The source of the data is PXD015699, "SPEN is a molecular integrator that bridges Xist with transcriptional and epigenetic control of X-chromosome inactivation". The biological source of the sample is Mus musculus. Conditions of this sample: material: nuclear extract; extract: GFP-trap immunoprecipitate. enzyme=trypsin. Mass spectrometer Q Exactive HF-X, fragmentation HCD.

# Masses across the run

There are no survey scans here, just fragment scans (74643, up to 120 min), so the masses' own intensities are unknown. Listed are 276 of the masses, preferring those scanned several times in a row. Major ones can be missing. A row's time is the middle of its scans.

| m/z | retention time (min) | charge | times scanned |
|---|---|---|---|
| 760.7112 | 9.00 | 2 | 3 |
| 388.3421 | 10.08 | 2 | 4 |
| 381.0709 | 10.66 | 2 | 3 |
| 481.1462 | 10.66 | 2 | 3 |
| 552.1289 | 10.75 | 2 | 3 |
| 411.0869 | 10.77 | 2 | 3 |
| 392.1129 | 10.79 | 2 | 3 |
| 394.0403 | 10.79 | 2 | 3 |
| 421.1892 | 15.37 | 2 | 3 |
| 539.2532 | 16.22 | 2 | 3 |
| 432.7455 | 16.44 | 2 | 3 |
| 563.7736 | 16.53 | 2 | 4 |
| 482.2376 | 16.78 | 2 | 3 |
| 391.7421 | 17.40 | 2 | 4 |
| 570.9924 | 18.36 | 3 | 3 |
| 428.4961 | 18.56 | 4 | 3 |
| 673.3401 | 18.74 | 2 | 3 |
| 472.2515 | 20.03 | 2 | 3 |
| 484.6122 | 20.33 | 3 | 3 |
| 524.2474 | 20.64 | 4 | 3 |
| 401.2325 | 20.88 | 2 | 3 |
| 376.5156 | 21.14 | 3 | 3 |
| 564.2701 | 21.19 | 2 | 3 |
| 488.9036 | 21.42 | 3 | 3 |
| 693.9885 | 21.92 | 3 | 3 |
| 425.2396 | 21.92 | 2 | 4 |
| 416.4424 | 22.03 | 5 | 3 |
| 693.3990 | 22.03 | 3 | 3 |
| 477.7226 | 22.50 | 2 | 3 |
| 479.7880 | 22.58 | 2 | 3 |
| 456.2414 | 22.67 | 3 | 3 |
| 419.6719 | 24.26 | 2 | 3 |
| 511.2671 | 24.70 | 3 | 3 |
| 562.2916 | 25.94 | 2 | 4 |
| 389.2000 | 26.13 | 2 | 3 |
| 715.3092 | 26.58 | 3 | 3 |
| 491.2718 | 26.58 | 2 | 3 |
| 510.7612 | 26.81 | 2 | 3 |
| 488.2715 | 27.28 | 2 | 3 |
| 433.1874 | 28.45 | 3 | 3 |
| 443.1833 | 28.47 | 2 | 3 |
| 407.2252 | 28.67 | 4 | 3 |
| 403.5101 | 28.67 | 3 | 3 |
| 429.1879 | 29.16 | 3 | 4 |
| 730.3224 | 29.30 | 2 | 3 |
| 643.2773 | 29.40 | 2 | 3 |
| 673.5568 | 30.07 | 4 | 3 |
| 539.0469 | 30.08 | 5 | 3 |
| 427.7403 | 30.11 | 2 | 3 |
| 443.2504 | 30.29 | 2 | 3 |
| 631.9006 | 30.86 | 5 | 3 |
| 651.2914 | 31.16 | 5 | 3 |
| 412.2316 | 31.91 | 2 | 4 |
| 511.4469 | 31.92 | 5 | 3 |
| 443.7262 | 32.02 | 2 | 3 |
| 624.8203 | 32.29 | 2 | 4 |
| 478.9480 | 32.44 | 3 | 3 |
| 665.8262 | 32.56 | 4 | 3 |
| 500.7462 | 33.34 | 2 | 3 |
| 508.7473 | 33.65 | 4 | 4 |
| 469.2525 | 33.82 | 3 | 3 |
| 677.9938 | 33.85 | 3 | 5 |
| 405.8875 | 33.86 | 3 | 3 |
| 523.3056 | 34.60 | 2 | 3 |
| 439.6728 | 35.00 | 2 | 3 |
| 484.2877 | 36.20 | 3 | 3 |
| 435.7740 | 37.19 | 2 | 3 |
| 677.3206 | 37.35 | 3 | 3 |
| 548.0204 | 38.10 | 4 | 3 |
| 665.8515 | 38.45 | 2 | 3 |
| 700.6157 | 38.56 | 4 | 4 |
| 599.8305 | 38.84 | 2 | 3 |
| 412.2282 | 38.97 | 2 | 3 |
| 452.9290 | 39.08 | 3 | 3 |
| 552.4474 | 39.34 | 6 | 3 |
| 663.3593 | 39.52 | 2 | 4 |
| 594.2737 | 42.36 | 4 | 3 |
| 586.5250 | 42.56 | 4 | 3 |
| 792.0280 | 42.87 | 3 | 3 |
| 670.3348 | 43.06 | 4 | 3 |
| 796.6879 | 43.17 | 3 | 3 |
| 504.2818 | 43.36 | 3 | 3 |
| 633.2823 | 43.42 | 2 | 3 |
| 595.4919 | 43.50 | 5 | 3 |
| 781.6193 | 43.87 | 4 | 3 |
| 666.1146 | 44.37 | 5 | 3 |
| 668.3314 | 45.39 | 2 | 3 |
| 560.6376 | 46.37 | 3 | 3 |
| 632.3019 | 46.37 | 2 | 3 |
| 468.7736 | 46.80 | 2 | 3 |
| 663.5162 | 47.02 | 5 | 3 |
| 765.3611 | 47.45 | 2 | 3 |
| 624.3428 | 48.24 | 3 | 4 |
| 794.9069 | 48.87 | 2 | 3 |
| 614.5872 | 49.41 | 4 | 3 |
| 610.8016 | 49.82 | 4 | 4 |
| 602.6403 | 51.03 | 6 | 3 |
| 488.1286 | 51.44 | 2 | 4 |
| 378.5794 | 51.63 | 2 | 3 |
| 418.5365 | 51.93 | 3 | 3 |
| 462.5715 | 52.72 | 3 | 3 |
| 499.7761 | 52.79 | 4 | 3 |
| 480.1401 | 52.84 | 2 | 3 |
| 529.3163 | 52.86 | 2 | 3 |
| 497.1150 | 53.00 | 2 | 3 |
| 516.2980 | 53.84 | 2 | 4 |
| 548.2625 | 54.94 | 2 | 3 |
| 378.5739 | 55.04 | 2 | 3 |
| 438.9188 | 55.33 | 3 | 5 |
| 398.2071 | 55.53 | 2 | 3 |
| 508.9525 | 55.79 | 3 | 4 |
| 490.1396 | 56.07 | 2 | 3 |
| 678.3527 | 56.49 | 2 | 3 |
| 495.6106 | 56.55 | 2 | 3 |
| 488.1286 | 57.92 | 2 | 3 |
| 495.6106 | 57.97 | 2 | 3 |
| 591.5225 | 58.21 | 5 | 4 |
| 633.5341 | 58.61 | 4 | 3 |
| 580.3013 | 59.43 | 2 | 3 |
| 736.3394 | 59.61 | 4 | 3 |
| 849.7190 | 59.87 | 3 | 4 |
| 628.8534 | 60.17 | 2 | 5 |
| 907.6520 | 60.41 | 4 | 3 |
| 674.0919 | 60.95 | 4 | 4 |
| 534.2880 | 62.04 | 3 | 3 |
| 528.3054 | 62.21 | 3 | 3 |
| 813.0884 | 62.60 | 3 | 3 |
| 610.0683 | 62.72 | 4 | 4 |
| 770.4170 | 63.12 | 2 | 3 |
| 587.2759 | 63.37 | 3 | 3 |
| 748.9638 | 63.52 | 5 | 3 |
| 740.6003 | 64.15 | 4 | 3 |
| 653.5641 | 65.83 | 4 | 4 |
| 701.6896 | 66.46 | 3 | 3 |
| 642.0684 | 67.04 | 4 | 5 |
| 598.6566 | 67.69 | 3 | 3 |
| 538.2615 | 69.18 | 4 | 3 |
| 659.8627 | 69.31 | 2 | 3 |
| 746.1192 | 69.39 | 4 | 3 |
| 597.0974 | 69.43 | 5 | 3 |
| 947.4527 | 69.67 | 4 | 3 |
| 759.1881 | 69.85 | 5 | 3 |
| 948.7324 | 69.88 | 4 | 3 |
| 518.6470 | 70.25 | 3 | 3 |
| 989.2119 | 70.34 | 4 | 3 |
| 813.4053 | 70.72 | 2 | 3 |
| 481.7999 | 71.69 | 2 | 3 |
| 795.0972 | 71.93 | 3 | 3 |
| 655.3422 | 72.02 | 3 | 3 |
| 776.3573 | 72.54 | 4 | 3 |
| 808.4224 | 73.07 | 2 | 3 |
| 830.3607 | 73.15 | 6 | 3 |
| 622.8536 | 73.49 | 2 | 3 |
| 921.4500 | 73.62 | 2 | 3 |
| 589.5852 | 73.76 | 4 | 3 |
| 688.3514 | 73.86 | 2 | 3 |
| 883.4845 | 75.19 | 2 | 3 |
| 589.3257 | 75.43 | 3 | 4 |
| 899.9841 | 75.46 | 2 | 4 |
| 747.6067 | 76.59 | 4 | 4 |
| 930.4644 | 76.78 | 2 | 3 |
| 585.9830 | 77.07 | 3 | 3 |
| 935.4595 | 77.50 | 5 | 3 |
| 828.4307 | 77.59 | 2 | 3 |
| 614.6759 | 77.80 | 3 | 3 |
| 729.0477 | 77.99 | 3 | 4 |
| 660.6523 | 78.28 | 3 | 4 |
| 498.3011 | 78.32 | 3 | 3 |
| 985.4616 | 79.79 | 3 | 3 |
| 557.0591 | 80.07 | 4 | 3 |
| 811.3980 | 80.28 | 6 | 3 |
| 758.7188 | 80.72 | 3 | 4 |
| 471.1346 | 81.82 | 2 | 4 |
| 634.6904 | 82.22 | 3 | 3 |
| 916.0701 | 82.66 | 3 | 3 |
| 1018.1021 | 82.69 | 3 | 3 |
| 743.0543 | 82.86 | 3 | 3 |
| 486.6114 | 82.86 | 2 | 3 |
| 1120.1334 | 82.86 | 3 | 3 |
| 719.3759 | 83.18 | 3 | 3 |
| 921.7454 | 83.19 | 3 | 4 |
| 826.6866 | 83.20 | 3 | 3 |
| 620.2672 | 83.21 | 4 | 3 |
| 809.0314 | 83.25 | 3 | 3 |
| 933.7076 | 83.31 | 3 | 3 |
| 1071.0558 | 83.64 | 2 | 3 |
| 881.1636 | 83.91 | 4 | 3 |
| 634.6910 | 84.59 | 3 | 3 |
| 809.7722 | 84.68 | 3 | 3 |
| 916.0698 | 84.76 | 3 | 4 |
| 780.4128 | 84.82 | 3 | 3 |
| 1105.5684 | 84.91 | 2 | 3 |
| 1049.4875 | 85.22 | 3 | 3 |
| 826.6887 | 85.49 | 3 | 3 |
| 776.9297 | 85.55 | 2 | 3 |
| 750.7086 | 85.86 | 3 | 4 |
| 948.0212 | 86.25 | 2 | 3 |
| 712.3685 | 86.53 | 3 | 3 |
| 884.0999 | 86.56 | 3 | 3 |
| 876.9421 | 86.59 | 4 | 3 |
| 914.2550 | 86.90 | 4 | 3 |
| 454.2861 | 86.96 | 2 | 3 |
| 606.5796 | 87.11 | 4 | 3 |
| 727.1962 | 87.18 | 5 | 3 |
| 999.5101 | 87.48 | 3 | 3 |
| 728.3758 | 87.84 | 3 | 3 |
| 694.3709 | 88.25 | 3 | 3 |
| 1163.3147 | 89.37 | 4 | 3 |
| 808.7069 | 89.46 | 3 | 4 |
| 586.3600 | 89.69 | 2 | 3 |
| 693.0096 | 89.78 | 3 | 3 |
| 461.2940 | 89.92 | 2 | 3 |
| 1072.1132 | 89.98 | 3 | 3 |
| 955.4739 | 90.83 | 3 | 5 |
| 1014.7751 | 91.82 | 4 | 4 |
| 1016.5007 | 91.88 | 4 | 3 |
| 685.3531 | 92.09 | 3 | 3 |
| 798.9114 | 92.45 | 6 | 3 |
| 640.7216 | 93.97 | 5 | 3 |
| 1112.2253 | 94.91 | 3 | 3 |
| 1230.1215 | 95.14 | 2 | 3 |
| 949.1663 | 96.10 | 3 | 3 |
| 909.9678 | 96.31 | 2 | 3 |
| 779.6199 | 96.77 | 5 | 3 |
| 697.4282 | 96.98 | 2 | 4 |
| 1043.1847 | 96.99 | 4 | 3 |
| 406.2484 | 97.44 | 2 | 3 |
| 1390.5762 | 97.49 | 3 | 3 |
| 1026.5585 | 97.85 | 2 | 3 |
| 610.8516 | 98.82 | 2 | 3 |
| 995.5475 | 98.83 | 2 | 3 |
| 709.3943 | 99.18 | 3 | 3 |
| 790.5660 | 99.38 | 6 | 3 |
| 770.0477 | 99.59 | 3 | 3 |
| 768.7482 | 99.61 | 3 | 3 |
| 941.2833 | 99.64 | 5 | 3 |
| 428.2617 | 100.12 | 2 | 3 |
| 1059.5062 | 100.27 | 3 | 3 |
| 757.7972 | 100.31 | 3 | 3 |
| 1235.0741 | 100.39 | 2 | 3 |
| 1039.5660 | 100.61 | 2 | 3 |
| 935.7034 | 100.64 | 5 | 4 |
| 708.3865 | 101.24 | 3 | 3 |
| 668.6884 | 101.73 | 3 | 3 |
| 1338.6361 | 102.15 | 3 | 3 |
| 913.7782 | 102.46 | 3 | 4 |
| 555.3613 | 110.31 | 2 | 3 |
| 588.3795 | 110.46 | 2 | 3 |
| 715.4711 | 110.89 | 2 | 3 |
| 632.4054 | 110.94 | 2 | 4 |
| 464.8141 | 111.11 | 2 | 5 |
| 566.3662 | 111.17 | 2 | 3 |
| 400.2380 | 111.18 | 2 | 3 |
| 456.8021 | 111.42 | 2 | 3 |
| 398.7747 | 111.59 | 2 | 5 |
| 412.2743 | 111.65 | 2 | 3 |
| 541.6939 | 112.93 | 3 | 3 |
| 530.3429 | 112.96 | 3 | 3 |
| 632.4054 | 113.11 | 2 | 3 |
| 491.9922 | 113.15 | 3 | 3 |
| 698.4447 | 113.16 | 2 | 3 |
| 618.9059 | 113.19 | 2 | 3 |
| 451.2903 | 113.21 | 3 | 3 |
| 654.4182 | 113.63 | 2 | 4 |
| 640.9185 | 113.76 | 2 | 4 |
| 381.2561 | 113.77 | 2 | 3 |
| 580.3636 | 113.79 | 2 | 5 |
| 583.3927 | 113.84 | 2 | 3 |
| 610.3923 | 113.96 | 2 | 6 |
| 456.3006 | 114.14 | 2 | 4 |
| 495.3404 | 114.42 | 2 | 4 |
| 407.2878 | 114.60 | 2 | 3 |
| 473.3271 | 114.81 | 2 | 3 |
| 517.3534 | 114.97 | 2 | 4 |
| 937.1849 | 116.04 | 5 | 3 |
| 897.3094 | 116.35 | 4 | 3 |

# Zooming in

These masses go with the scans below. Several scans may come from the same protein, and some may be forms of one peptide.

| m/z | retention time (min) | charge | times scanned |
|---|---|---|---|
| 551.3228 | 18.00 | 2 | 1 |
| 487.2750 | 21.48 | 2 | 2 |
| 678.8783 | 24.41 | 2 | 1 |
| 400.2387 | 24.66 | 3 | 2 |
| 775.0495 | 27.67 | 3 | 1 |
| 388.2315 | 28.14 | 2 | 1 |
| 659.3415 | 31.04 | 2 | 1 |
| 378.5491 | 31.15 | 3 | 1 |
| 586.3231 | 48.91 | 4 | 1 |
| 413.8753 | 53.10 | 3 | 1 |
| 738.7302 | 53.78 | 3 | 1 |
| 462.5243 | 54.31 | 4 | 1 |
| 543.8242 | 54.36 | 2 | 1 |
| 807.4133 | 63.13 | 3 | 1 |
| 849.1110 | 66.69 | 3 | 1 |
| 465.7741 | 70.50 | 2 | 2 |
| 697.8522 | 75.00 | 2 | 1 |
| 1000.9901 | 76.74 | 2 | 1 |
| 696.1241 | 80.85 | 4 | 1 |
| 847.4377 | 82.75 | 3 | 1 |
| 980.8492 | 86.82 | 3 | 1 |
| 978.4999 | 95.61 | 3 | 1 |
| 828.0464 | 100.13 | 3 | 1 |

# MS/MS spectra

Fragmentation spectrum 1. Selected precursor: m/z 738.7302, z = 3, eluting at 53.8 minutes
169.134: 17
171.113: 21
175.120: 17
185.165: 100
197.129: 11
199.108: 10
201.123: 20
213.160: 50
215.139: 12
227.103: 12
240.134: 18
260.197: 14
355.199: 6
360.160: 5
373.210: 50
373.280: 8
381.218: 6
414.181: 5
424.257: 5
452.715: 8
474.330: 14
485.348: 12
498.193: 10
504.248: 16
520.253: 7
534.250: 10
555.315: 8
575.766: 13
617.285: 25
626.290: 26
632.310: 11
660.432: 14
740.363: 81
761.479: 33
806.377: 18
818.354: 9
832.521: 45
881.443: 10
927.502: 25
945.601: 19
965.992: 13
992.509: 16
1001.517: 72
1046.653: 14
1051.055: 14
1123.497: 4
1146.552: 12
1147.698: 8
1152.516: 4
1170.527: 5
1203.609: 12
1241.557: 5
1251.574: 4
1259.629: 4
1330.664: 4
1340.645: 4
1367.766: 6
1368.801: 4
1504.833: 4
Interpreted peaks: int(VA) = 171.11, a2 = 185.17, int(TL-H2O) = 197.13, int(VT) = 201.12, b2 = 213.16, int(TL) = 215.14, y2 = 260.20, int(LATS) = 373.21, y3 = 373.28, b9^2 = 452.72, y4 = 474.33, b10^2 = 534.25, b11-H2O^2 = 575.77, b12-H2O^2 = 626.29, y6 = 660.43, y7 = 761.48, y8 = 832.52, y9 = 945.60, y18^2 = 965.99, y19-H2O^2 = 992.51, y19^2 = 1001.52, y10 = 1046.65, y20^2 = 1051.06, y11 = 1147.70, b12-H2O = 1251.57, y13 = 1367.77, y14 = 1504.83
Peptide: IVASSHDHGYTTLATSVTLLK
How sure: 0.99
From: a variant or close relative of SWI/SNF-related matrix-associated actin-dependent regulator of chromatin subfamily B member 1 (Smarcb1, Q9Z0H3)

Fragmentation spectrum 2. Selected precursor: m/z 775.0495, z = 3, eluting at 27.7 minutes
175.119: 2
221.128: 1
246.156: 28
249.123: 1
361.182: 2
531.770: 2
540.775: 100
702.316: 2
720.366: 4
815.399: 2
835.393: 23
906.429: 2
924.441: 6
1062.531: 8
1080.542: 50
Interpreted peaks: none made
Peptide: no confident match

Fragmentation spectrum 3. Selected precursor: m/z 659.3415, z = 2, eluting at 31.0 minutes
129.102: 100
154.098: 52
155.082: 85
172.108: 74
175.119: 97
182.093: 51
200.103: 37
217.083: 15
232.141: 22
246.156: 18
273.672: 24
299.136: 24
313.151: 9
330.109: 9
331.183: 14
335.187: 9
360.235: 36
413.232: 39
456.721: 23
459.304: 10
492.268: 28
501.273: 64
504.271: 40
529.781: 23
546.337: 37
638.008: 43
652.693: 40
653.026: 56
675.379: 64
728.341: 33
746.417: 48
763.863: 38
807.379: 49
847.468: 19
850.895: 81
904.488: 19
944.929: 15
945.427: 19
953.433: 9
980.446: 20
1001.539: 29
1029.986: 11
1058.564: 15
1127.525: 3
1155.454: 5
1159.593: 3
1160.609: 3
Interpreted peaks: y1 = 175.12, b4-H2O = 299.14, int(TGPG) = 313.15, y11-H2O^2 = 492.27, y11^2 = 501.27, y12^2 = 529.78, y7 = 675.38, y8 = 746.42, y9 = 847.47, y10 = 904.49, y11 = 1001.54, y12 = 1058.56
Peptide: SATGPGTAGGSVISR
How sure: 0.99
From: Zinc finger protein 687 (Znf687, Q9D2D7)

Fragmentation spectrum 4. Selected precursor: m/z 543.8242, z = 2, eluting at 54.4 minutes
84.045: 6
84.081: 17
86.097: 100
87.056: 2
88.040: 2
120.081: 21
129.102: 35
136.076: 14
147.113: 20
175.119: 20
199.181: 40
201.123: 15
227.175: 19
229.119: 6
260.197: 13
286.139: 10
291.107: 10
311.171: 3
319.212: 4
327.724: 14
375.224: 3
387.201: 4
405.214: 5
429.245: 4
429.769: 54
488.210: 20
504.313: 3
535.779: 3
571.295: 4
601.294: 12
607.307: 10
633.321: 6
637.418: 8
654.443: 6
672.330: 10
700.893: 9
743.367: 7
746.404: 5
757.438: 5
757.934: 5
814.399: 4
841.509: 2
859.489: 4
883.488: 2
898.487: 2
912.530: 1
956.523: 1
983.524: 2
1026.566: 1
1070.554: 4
Interpreted peaks: immonium L/I = 86.10, immonium D = 88.04, immonium F = 120.08, y1 = 175.12, int(LL-CO) = 199.18, a2 = 201.12, int(LL) = 227.18, b2 = 229.12, b3 = 286.14, y5-NH3^2 = 319.21, y5^2 = 327.72, y7^2 = 429.77, y5-NH3 = 637.42, y5 = 654.44, y7-NH3 = 841.51, b8 = 912.53, y8-NH3 = 956.52
Peptide: LDGFPLLRR
How sure: 0.90
From: U2 small nuclear ribonucleoprotein A' (Snrpa1, P57784)
Probably mixed in: SREDLAAAVSVSTKFPAYEK (4+), giving y1 = 147.11, b4 = 488.21, b5 = 601.29, y5 = 607.31, b6 = 672.33, b7 = 743.37, y8 = 983.52, y9 = 1070.55

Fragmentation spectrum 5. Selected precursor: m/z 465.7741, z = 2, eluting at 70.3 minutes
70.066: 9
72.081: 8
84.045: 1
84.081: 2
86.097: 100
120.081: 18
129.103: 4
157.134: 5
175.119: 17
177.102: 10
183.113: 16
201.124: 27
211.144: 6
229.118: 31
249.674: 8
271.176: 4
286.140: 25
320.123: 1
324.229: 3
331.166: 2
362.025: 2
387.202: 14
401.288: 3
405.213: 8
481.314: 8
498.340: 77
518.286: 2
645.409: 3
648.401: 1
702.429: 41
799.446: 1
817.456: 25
Relative to scan 4, this peptide measures about 156.10 Da lighter. Shared peaks include scan 4's b2, b3 and y1. Shifted by that mass, divided by the ion's charge: scan 4's y5 to 498.34 (y4 here), y5^2 to 249.67 (y4^2 here).
Interpreted peaks: immonium P = 70.07, immonium L/I = 86.10, immonium F = 120.08, y1 = 175.12, a2 = 201.12, int(PL) = 211.14, b2 = 229.12, y4^2 = 249.67, y2-NH3 = 271.18, b3 = 286.14, int(DGF) = 320.12, int(PLL) = 324.23, y3 = 401.29, y4-NH3 = 481.31, y4 = 498.34, y5 = 645.41, y6 = 702.43, y7-H2O = 799.45, y7 = 817.46
Peptide: LDGFPLLR
How sure: 0.99
From: U2 small nuclear ribonucleoprotein A' (Snrpa1, P57784)

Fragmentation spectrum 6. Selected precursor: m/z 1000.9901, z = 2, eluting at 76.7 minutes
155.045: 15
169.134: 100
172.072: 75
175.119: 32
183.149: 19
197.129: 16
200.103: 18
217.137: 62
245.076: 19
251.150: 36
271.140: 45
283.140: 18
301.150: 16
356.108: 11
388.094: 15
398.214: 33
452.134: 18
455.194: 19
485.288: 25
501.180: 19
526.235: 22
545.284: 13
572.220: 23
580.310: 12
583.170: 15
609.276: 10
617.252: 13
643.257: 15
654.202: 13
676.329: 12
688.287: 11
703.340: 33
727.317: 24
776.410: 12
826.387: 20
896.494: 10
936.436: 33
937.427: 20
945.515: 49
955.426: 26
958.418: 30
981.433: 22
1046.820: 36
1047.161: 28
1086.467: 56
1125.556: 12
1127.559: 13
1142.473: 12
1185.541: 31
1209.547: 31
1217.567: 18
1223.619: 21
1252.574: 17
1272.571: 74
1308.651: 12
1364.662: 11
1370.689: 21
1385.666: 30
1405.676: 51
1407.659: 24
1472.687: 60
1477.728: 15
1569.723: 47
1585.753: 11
Interpreted peaks: y1 = 175.12, int(VNS-H2O) = 283.14, int(VNS) = 301.15, y4 = 526.24, y6 = 727.32, y7 = 826.39, y8-H2O = 937.43, y8 = 955.43, y9 = 1086.47, y10 = 1185.54, y11 = 1272.57, b14-H2O = 1370.69, y12 = 1385.67, y13 = 1472.69, y14 = 1585.75
Peptide: LGGTSLSLSVMEVNSGMYR
How sure: 0.99
From: Heat shock 70 kDa protein 14 (Hspa14, Q99M31)

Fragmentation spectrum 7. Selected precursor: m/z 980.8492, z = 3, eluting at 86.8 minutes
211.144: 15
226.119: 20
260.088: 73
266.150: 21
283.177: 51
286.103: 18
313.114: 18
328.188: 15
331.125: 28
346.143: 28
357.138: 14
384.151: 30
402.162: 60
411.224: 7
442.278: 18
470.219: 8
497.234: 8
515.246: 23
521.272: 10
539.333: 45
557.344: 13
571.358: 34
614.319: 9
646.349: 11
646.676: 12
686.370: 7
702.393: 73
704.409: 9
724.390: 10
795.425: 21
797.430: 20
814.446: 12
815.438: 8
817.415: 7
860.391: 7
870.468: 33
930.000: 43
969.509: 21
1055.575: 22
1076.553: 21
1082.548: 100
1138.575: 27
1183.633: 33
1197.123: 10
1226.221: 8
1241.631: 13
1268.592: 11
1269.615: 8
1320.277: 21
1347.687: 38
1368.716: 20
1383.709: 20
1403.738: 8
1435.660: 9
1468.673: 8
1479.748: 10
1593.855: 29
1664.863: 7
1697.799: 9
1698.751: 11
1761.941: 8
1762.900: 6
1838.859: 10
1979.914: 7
Interpreted peaks: int(PPA) = 266.15, int(PLAE) = 411.22, b5-H2O = 539.33, b5 = 557.34, y6 = 724.39, y7 = 795.43, y15^2 = 797.43, b8 = 870.47, y18^2 = 930.00, y9 = 1055.58, b10 = 1082.55, y11 = 1183.63, b13 = 1347.69, y13 = 1383.71, y15 = 1593.86, y17 = 1761.94
Peptide: TVTRVPSEPDPPAPLAEGAFLAETSFLK
How sure: 0.90
From: Zinc finger protein 687 (Znf687, Q9D2D7)

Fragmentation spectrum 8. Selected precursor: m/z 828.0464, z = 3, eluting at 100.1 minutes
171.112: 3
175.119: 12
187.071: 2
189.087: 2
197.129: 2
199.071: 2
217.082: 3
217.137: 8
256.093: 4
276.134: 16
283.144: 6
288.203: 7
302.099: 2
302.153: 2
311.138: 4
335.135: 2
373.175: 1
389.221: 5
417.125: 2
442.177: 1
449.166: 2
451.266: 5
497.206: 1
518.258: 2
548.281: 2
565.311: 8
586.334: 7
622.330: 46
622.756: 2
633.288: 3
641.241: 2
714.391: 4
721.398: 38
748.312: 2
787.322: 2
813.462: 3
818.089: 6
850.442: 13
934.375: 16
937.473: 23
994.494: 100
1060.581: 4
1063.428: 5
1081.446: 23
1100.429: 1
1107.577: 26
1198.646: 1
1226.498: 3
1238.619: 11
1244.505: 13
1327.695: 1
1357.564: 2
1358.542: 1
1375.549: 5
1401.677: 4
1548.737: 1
Interpreted peaks: int(IG) = 171.11, y1 = 175.12, int(GE) = 187.07, int(SE-CO) = 189.09, int(SE-H2O) = 199.07, int(SE) = 217.08, b2 = 276.13, int(FY-CO) = 283.14, y2 = 288.20, int(DGE) = 302.10, int(MIG) = 302.15, int(FY) = 311.14, int(GNY) = 335.14, b3 = 389.22, int(EDDG) = 417.13, int(FYM) = 442.18, int(DGEF) = 449.17, y3 = 451.27, int(GEFY) = 497.21, b4 = 518.26, y4-NH3 = 548.28, y4 = 565.31, y5 = 622.33, b5 = 633.29, y6 = 721.40, b6 = 748.31, b7-H2O = 787.32, y7 = 850.44, b8 = 934.38, y8 = 937.47, y9 = 994.49, b9-H2O = 1063.43, b9 = 1081.45, y10 = 1107.58, b10-H2O = 1226.50, y11 = 1238.62, b10 = 1244.51, b11 = 1375.55, y12 = 1401.68, y13 = 1548.74
Peptide: FQLEDDGEFYMIGSEVGNYLR
How sure: 0.99
From: SWI/SNF-related matrix-associated actin-dependent regulator of chromatin subfamily B member 1 (Smarcb1, Q9Z0H3)

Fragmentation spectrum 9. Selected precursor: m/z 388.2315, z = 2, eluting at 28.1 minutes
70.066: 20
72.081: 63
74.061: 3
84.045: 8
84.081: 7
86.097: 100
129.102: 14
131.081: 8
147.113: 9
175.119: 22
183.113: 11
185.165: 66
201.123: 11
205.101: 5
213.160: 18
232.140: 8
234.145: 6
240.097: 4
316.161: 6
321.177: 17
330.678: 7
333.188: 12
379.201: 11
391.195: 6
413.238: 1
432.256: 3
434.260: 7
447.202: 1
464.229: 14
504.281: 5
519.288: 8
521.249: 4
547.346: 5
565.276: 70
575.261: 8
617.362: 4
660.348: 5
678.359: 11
Interpreted peaks: immonium V = 72.08, immonium E-H2O = 84.05, immonium K-NH3 = 84.08, immonium L/I = 86.10, y1-H2O = 129.10, y1 = 147.11, a2 = 201.12, y2 = 234.15, y3 = 321.18, y4 = 434.26, y5 = 547.35
Peptide: EVLISSK
How sure: 0.85
Alternative assignments: anything else (prob. 0.15)

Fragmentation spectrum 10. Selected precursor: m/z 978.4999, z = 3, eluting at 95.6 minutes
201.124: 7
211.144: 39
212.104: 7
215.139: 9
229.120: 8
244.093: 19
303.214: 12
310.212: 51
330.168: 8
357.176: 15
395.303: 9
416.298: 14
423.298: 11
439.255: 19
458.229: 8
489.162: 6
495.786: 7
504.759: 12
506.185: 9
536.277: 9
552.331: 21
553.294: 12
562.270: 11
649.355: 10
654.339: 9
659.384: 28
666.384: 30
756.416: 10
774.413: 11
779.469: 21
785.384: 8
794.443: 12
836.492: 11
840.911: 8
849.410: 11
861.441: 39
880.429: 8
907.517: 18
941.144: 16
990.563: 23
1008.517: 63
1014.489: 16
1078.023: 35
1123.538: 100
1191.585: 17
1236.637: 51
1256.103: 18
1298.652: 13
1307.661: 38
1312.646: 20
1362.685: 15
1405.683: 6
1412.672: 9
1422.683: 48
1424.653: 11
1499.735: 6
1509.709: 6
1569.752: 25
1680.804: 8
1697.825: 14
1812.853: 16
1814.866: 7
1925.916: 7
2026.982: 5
Interpreted peaks: int(LD-CO) = 201.12, b2 = 211.14, int(TL) = 215.14, int(LD) = 229.12, int(EN) = 244.09, y2 = 303.21, b3 = 310.21, int(TLD) = 330.17, int(IEN) = 357.18, a4 = 395.30, y3 = 416.30, b4 = 423.30, int(PVIE) = 439.26, y8^2 = 504.76, int(DQFD) = 506.19, b5 = 552.33, y9^2 = 562.27, b6-NH3 = 649.36, y11^2 = 654.34, y5 = 659.38, b6 = 666.38, y6 = 774.41, b7 = 779.47, y13^2 = 785.38, b8 = 836.49, y14-NH3^2 = 840.91, y14^2 = 849.41, y7 = 861.44, b9 = 907.52, b10-H2O = 990.56, y8 = 1008.52, y19^2 = 1078.02, y9 = 1123.54, y21^2 = 1191.59, y10 = 1236.64, y22^2 = 1256.10, y11 = 1307.66, y23^2 = 1312.65, y12-NH3 = 1405.68, y12 = 1422.68, y13 = 1569.75, y14-NH3 = 1680.80, y14 = 1697.83, y15 = 1812.85, y16 = 1925.92, y17 = 2026.98
Peptide: IPVIENLGATLDQFDAIDFSDNEIRK
How sure: 0.99
From: U2 small nuclear ribonucleoprotein A' (Snrpa1, P57784)

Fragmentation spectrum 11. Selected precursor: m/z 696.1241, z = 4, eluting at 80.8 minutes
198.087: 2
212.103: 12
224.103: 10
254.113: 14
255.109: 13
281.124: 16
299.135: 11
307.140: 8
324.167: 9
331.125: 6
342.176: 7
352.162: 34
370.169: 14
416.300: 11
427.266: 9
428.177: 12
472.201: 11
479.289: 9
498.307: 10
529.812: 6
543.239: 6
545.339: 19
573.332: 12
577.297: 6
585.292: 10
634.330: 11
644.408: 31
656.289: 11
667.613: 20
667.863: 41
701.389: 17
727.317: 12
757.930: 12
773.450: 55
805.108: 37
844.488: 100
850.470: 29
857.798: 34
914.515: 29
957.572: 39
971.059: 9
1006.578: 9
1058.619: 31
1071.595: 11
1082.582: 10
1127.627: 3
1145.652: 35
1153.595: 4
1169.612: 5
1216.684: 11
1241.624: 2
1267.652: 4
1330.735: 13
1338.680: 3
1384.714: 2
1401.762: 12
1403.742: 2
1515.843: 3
Interpreted peaks: b3 = 212.10, b4-H2O = 281.12, b4 = 299.14, int(SAGD) = 331.13, a5 = 342.18, b5-H2O = 352.16, b5 = 370.17, y3 = 416.30, int(AIKN) = 427.27, int(PSAGD) = 428.18, y8^2 = 479.29, int(VERL) = 498.31, y9^2 = 529.81, y4 = 545.34, y10^2 = 573.33, y5 = 644.41, y26^4 = 667.61, y26^4 iso1 = 667.86, y13^2 = 701.39, y14^2 = 757.93, y6 = 773.45, y7 = 844.49, y16^2 = 850.47, y17^2 = 914.52, y8 = 957.57, y18^2 = 971.06, y19^2 = 1006.58, y9 = 1058.62, y10 = 1145.65, y11 = 1216.68, y12 = 1330.74, y13 = 1401.76
Peptide: GGPSAGDVEAIKNAIANASTLAEVERLK
How sure: 0.99
From: U2 small nuclear ribonucleoprotein A' (Snrpa1, P57784)

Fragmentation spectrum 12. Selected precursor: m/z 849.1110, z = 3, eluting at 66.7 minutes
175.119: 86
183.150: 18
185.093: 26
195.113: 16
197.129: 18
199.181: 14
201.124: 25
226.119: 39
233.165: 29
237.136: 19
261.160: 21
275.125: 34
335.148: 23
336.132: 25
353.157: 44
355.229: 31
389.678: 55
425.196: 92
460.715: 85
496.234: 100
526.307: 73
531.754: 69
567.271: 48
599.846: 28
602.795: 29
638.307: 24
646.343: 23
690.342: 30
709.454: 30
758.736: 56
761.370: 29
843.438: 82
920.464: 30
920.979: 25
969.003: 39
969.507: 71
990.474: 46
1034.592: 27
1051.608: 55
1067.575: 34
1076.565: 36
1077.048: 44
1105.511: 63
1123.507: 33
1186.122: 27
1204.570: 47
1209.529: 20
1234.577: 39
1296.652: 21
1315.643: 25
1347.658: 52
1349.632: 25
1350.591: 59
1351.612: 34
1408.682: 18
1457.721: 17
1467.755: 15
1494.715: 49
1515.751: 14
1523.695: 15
Interpreted peaks: y1 = 175.12, y6^2 = 355.23, y10^2 = 526.31, y11^2 = 599.85, y6 = 709.45, p-NH3^3 = 843.44, y10-NH3 = 1034.59, y10 = 1051.61, b23^2 = 1186.12, b12 = 1234.58, b13 = 1347.66, b14 = 1494.72
Peptide: GVDESGADRFTVLFPSGTPLPARR
How sure: 0.60
Alternative assignments: anything else (prob. 0.40)
From: Heat shock 70 kDa protein 14 (Hspa14, Q99M31), if the peptide is right

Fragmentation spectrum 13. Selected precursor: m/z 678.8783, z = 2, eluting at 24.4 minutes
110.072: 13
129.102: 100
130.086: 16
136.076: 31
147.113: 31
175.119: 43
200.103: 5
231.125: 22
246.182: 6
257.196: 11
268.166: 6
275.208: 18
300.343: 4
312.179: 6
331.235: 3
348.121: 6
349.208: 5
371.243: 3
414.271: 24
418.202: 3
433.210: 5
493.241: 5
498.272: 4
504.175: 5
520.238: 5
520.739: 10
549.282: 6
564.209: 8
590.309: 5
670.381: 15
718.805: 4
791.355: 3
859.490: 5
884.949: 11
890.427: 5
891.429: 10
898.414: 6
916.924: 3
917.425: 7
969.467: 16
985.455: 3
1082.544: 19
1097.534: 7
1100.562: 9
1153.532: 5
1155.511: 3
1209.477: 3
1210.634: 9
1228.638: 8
Interpreted peaks: none made
Peptide: none found

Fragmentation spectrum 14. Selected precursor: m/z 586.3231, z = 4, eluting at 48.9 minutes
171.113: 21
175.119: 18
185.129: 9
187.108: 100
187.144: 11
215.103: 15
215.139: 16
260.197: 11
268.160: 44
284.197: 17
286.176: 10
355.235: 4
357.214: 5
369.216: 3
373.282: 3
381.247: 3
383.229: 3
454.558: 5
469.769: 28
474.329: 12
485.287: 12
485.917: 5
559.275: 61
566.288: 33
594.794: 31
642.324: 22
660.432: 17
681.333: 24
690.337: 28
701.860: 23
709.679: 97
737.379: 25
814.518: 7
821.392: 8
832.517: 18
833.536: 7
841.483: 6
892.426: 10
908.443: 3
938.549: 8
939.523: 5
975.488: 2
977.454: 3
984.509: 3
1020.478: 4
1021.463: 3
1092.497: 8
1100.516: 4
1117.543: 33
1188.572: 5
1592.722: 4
Against scan 1, this peptide measures about 128.09 Da heavier. The peaks in common include scan 1's y2, y3, y4, y6 and y8.
Interpreted peaks: y3^2 = 187.14, y2 = 260.20, y3 = 373.28, y7^2 = 381.25, y4 = 474.33, y6 = 660.43, b13-H2O^2 = 690.34, y8 = 832.52
Peptide: KIVASSHDHGYTTLATSVTLLK
How sure: 0.90
From: a variant or close relative of SWI/SNF-related matrix-associated actin-dependent regulator of chromatin subfamily B member 1 (Smarcb1, Q9Z0H3)
Probably mixed in: GILATLAPQAGSRENMK (3+), giving b2 = 171.11, b3 = 284.20, b4 = 355.24, y7 = 821.39, y10 = 1117.54

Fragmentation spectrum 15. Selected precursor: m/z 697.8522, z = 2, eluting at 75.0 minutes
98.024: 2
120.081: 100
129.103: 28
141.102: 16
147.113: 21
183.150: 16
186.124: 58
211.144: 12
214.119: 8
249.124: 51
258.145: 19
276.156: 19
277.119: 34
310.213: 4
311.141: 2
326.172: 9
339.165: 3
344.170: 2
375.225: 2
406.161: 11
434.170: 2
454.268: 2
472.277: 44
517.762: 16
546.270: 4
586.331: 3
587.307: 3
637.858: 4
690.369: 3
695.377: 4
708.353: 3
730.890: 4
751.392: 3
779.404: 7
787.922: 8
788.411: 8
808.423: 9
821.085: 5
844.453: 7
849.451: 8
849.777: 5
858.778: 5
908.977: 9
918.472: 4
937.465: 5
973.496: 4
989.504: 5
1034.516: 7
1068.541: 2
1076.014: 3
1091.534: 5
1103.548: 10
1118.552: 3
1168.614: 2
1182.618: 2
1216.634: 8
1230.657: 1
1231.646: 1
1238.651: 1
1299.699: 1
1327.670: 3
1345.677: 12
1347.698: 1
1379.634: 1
Interpreted peaks: y1-H2O = 129.10, y1 = 147.11, y2-H2O = 258.15, y2 = 276.16, y5-H2O = 587.31, y8 = 918.47, b9 = 989.50, b10 = 1118.55
Peptide: KM[+15.9949]EAAELSLEEK at M+1
How sure: 0.40
Alternative assignments: anything else (prob. 0.60)
From: Myocardial zonula adherens protein (Myzap, Q3UIJ9), if the peptide is right

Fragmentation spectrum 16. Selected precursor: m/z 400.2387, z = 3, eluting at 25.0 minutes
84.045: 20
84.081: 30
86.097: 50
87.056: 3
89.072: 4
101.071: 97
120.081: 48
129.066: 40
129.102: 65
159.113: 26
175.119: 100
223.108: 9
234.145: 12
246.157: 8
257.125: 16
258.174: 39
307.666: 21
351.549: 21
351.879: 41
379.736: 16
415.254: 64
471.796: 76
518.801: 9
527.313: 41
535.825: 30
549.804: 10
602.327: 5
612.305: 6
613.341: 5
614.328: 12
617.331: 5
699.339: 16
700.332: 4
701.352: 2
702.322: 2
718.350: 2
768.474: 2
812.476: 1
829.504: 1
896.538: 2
Interpreted peaks: immonium Q-NH3 = 84.05, immonium K-NH3 = 84.08, immonium L/I = 86.10, a2 = 101.07, b2 = 129.07, y1 = 175.12, b3 = 257.13, y4^2 = 258.17, y6^2 = 379.74, y7^2 = 415.25, y8^2 = 471.80, y9-NH3^2 = 527.31, y9^2 = 535.83, y5-NH3 = 613.34, y7-NH3 = 812.48, y7 = 829.50
Peptide: GAQLAKDIARR
How sure: 0.99
From: U2 small nuclear ribonucleoprotein A' (Snrpa1, P57784)

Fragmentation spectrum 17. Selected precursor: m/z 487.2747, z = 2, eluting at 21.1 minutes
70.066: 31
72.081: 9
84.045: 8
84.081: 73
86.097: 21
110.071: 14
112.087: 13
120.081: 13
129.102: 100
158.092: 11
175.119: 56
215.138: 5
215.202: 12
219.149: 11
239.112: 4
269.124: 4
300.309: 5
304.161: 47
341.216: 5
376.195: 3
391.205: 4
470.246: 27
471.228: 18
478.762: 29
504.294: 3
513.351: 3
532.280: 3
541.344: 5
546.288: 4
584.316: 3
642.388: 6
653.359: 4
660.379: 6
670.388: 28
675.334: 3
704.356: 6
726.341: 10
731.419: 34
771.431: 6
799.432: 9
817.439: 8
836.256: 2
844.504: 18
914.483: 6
Interpreted peaks: immonium V = 72.08, immonium E-H2O = 84.05, immonium L/I = 86.10, immonium R-NH3 = 112.09, y1-NH3 = 158.09, y1 = 175.12, y2 = 304.16, p-NH3^2 = 478.76, a5 = 513.35, b5 = 541.34, b6-NH3 = 653.36, b6 = 670.39, y6 = 704.36, a7 = 771.43, b7 = 799.43, y7 = 817.44
Peptide: RLATVEER
How sure: 0.99
From: SWI/SNF-related matrix-associated actin-dependent regulator of chromatin subfamily B member 1 (Smarcb1, Q9Z0H3)
Probably mixed in: KLAYRPPK (2+), giving y3 = 341.22, y5 = 660.38, y6 = 731.42, y7 = 844.50

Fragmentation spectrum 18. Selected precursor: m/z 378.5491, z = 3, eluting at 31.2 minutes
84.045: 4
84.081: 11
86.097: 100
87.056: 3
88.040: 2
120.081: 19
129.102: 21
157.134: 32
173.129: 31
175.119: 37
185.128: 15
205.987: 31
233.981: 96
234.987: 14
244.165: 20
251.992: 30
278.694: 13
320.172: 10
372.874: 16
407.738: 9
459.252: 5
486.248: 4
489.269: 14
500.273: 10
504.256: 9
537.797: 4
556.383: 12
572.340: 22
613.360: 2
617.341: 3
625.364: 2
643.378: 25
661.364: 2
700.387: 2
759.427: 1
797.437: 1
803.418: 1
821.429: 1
Interpreted peaks: immonium L/I = 86.10, y1 = 175.12, b2 = 320.17, p-NH3^3 = 372.87, y6^2 = 407.74, b4-H2O = 486.25, y7^2 = 489.27, y3-NH3 = 500.27, b4 = 504.26, y4-NH3 = 613.36, b5 = 617.34, y5-NH3 = 700.39, y6-NH3 = 797.44, b6 = 803.42
Peptide: RYPSLWRR
How sure: 0.99
From: SWI/SNF-related matrix-associated actin-dependent regulator of chromatin subfamily B member 1 (Smarcb1, Q9Z0H3)

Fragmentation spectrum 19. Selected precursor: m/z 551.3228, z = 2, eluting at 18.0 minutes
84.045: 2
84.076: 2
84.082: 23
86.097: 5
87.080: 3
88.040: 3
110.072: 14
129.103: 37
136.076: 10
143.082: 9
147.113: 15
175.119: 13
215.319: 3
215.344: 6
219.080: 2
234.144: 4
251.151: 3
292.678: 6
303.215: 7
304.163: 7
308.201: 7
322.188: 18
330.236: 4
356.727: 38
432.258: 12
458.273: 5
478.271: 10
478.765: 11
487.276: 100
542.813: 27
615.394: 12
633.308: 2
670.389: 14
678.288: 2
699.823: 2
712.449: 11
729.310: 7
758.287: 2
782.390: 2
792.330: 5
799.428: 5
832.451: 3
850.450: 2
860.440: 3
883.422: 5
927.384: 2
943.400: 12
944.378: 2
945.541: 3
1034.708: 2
Relative to scan 17, this peptide measures about 128.10 Da heavier. The peaks in common include that scan's b6 and b7. Shifted by that mass: scan 17's y1 to 303.22 (y2 here), y2 to 432.26 (y3 here), y6 to 832.45 (y7 here), y7 to 945.54 (y8 here).
Interpreted peaks: immonium E-H2O = 84.05, immonium K-NH3 = 84.08, immonium L/I = 86.10, y1-H2O = 129.10, y1 = 147.11, y2 = 303.22, y3 = 432.26, b8^2 = 478.27, p-NH3^2 = 542.81, b6 = 670.39, b7 = 799.43, y7 = 832.45, y8 = 945.54
Peptide: RLATVEERK
How sure: 0.99
From: SWI/SNF-related matrix-associated actin-dependent regulator of chromatin subfamily B member 1 (Smarcb1, Q9Z0H3)

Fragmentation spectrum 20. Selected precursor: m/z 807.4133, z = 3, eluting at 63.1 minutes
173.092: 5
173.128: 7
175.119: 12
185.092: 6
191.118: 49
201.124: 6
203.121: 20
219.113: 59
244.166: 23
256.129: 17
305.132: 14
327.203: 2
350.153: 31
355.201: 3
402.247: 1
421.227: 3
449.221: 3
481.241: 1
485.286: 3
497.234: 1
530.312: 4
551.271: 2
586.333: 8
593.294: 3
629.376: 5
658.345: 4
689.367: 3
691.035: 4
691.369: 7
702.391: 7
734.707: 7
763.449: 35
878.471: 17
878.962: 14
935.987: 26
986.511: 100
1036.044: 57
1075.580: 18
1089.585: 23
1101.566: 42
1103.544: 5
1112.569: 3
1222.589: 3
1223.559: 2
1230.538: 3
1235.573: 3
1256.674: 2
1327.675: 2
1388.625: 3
Interpreted peaks: int(VT-CO) = 173.13, y1 = 175.12, a2 = 191.12, int(VT) = 201.12, b2 = 219.11, b3 = 350.15, y3 = 402.25, a4 = 421.23, b4 = 449.22, y4 = 530.31, y5 = 629.38, y17^3 = 691.04, y17^3 iso1 = 691.37, y12^2 = 763.45, y14^2 = 878.47, y15^2 = 935.99, y16^2 = 986.51, y17^2 = 1036.04, y18^2 = 1101.57
Peptide: AFMVTDDDIRKQEELVQQVR
How sure: 0.99
From: Methyl-CpG-binding domain protein 3 (Mbd3, Q9Z2D8)

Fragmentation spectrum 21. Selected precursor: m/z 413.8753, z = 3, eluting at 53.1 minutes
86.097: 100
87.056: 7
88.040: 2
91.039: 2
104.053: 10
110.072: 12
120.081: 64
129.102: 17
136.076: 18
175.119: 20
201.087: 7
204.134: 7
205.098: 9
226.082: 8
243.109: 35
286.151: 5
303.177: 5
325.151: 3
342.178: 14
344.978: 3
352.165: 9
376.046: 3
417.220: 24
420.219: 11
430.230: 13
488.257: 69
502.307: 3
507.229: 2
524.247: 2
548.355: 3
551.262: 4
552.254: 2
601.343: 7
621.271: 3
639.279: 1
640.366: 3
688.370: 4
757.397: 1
Interpreted peaks: immonium L/I = 86.10, immonium N = 87.06, immonium F = 120.08, y1 = 175.12, int(AE) = 201.09, b2 = 205.10, int(NQ) = 243.11, y2-NH3 = 286.15, y2 = 303.18, b3 = 352.17, y3 = 417.22, y4 = 488.26, y5 = 601.34, b6-H2O = 621.27, b6 = 639.28, y6 = 688.37
Peptide: FGFAESIANQR
How sure: 0.99
From: Exosome complex component RRP45 (Exosc9, Q9JHI7)

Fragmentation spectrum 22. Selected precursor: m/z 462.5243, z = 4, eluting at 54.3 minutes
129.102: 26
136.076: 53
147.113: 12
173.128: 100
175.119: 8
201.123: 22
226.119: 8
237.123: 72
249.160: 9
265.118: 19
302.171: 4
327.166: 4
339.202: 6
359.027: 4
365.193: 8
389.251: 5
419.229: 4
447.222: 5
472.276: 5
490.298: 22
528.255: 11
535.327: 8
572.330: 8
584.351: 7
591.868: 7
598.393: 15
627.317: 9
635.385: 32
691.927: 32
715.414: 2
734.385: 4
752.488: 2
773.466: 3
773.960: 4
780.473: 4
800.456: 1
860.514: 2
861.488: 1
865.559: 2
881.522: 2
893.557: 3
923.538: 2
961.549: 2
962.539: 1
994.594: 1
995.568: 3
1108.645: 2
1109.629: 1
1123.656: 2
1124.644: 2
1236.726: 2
Interpreted peaks: y1-H2O = 129.10, immonium Y = 136.08, y1 = 147.11, a2 = 173.13, b2 = 201.12, int(TY-CO) = 237.12, int(TY) = 265.12, b3 = 302.17, y3 = 389.25, b4-H2O = 447.22, y4 = 490.30, y9^2 = 535.33, y10^2 = 591.87, y11^2 = 635.39, y12^2 = 691.93, y13^2 = 773.47, y7 = 800.46
Peptide: SLTYLSILRNPVTNKK
How sure: 0.99
From: U2 small nuclear ribonucleoprotein A' (Snrpa1, P57784)

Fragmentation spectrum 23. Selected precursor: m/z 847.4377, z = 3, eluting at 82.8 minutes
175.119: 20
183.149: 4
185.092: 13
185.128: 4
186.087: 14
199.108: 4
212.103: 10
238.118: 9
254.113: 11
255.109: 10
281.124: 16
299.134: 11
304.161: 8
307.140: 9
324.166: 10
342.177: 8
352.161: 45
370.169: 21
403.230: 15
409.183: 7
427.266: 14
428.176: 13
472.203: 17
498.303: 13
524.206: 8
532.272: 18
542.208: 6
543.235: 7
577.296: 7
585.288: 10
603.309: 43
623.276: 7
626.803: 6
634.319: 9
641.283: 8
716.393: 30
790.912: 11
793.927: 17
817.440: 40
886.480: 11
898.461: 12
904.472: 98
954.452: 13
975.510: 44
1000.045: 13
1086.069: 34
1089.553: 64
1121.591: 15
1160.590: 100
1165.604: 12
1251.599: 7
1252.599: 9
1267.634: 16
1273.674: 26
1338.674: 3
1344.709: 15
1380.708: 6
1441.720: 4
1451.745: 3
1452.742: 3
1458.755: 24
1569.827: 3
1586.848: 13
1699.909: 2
Relative to scan 11, this peptide measures about 241.18 Da lighter. The peaks in common include that scan's b3, b4 and b5. Shifted by that mass: scan 11's y3 to 175.12 (y1 here), y4 to 304.16 (y2 here), y5 to 403.23 (y3 here), y6 to 532.27 (y4 here), y7 to 603.31 (y5 here).
Interpreted peaks: y1 = 175.12, int(PS) = 185.09, int(AI) = 185.13, int(NA) = 186.09, b3 = 212.10, b4-H2O = 281.12, b4 = 299.13, y2 = 304.16, a5 = 342.18, b5-H2O = 352.16, b5 = 370.17, y3 = 403.23, b6-H2O = 409.18, int(AIKN) = 427.27, int(PSAGD) = 428.18, b7-H2O = 524.21, y4 = 532.27, y5 = 603.31, b8-H2O = 623.28, b14^2 = 634.32, b8 = 641.28, y6 = 716.39, y15^2 = 793.93, y7 = 817.44, y8 = 904.47, b11 = 954.45, y9 = 975.51, y19^2 = 1000.05, y21^2 = 1086.07, y10 = 1089.55, y22^2 = 1121.59, y11 = 1160.59, b14 = 1267.63, y12 = 1273.67, y13 = 1344.71, b15 = 1380.71, y14-NH3 = 1441.72, b16 = 1451.75, b16 iso1 = 1452.74, y14 = 1458.76, y15-NH3 = 1569.83, y15 = 1586.85
Peptide: GGPSAGDVEAIKNAIANASTLAEVER
How sure: 0.99
From: U2 small nuclear ribonucleoprotein A' (Snrpa1, P57784)

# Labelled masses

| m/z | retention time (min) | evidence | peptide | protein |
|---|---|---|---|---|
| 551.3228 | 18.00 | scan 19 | RLATVEERK | Smarcb1 |
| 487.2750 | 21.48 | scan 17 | RLATVEER | Smarcb1 |
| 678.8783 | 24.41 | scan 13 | not assigned | - |
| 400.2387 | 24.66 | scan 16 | GAQLAKDIARR | Snrpa1 |
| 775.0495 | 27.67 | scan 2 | not assigned | - |
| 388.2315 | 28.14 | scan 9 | EVLISSK | - |
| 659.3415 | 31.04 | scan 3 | SATGPGTAGGSVISR | Znf687 |
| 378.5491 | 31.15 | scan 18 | RYPSLWRR | Smarcb1 |
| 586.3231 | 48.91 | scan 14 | KIVASSHDHGYTTLATSVTLLK | a variant or close relative of Smarcb1 |
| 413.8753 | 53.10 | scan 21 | FGFAESIANQR | Exosc9 |
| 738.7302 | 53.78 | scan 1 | IVASSHDHGYTTLATSVTLLK | a variant or close relative of Smarcb1 |
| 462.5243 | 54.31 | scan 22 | SLTYLSILRNPVTNKK | Snrpa1 |
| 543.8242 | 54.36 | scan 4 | LDGFPLLRR | Snrpa1 |
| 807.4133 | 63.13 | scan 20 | AFMVTDDDIRKQEELVQQVR | Mbd3 |
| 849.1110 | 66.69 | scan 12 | GVDESGADRFTVLFPSGTPLPARR (uncertain) | Hspa14, if the peptide is right |
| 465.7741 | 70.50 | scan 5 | LDGFPLLR | Snrpa1 |
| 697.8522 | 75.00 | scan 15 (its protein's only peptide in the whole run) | KM[+15.9949]EAAELSLEEK at M+1 (only a guess) | Myzap, if the peptide is right (rests on one peptide) |
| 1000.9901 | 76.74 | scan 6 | LGGTSLSLSVMEVNSGMYR | Hspa14 |
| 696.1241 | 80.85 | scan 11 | GGPSAGDVEAIKNAIANASTLAEVERLK | Snrpa1 |
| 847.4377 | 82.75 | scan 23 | GGPSAGDVEAIKNAIANASTLAEVER | Snrpa1 |
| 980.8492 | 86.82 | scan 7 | TVTRVPSEPDPPAPLAEGAFLAETSFLK | Znf687 |
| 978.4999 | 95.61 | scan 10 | IPVIENLGATLDQFDAIDFSDNEIRK | Snrpa1 |
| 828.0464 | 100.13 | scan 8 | FQLEDDGEFYMIGSEVGNYLR | Smarcb1 |

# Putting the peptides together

- Scans 1, 8, 14, 17, 18 and 19: 6 peptides of SWI/SNF-related matrix-associated actin-dependent regulator of chromatin subfamily B member 1 (Smarcb1, Q9Z0H3) or of its close relatives.
- Scans 3 and 7: 2 peptides of Zinc finger protein 687 (Znf687, Q9D2D7). These scans cover residues 345-372 and 478-492 of its 1237 residues.
- Scans 4, 5, 10, 11, 16, 22 and 23: 7 peptides of U2 small nuclear ribonucleoprotein A' (Snrpa1, P57784). These scans cover residues 31-65, 114-129, 167-177 and 194-221 of its 255 residues.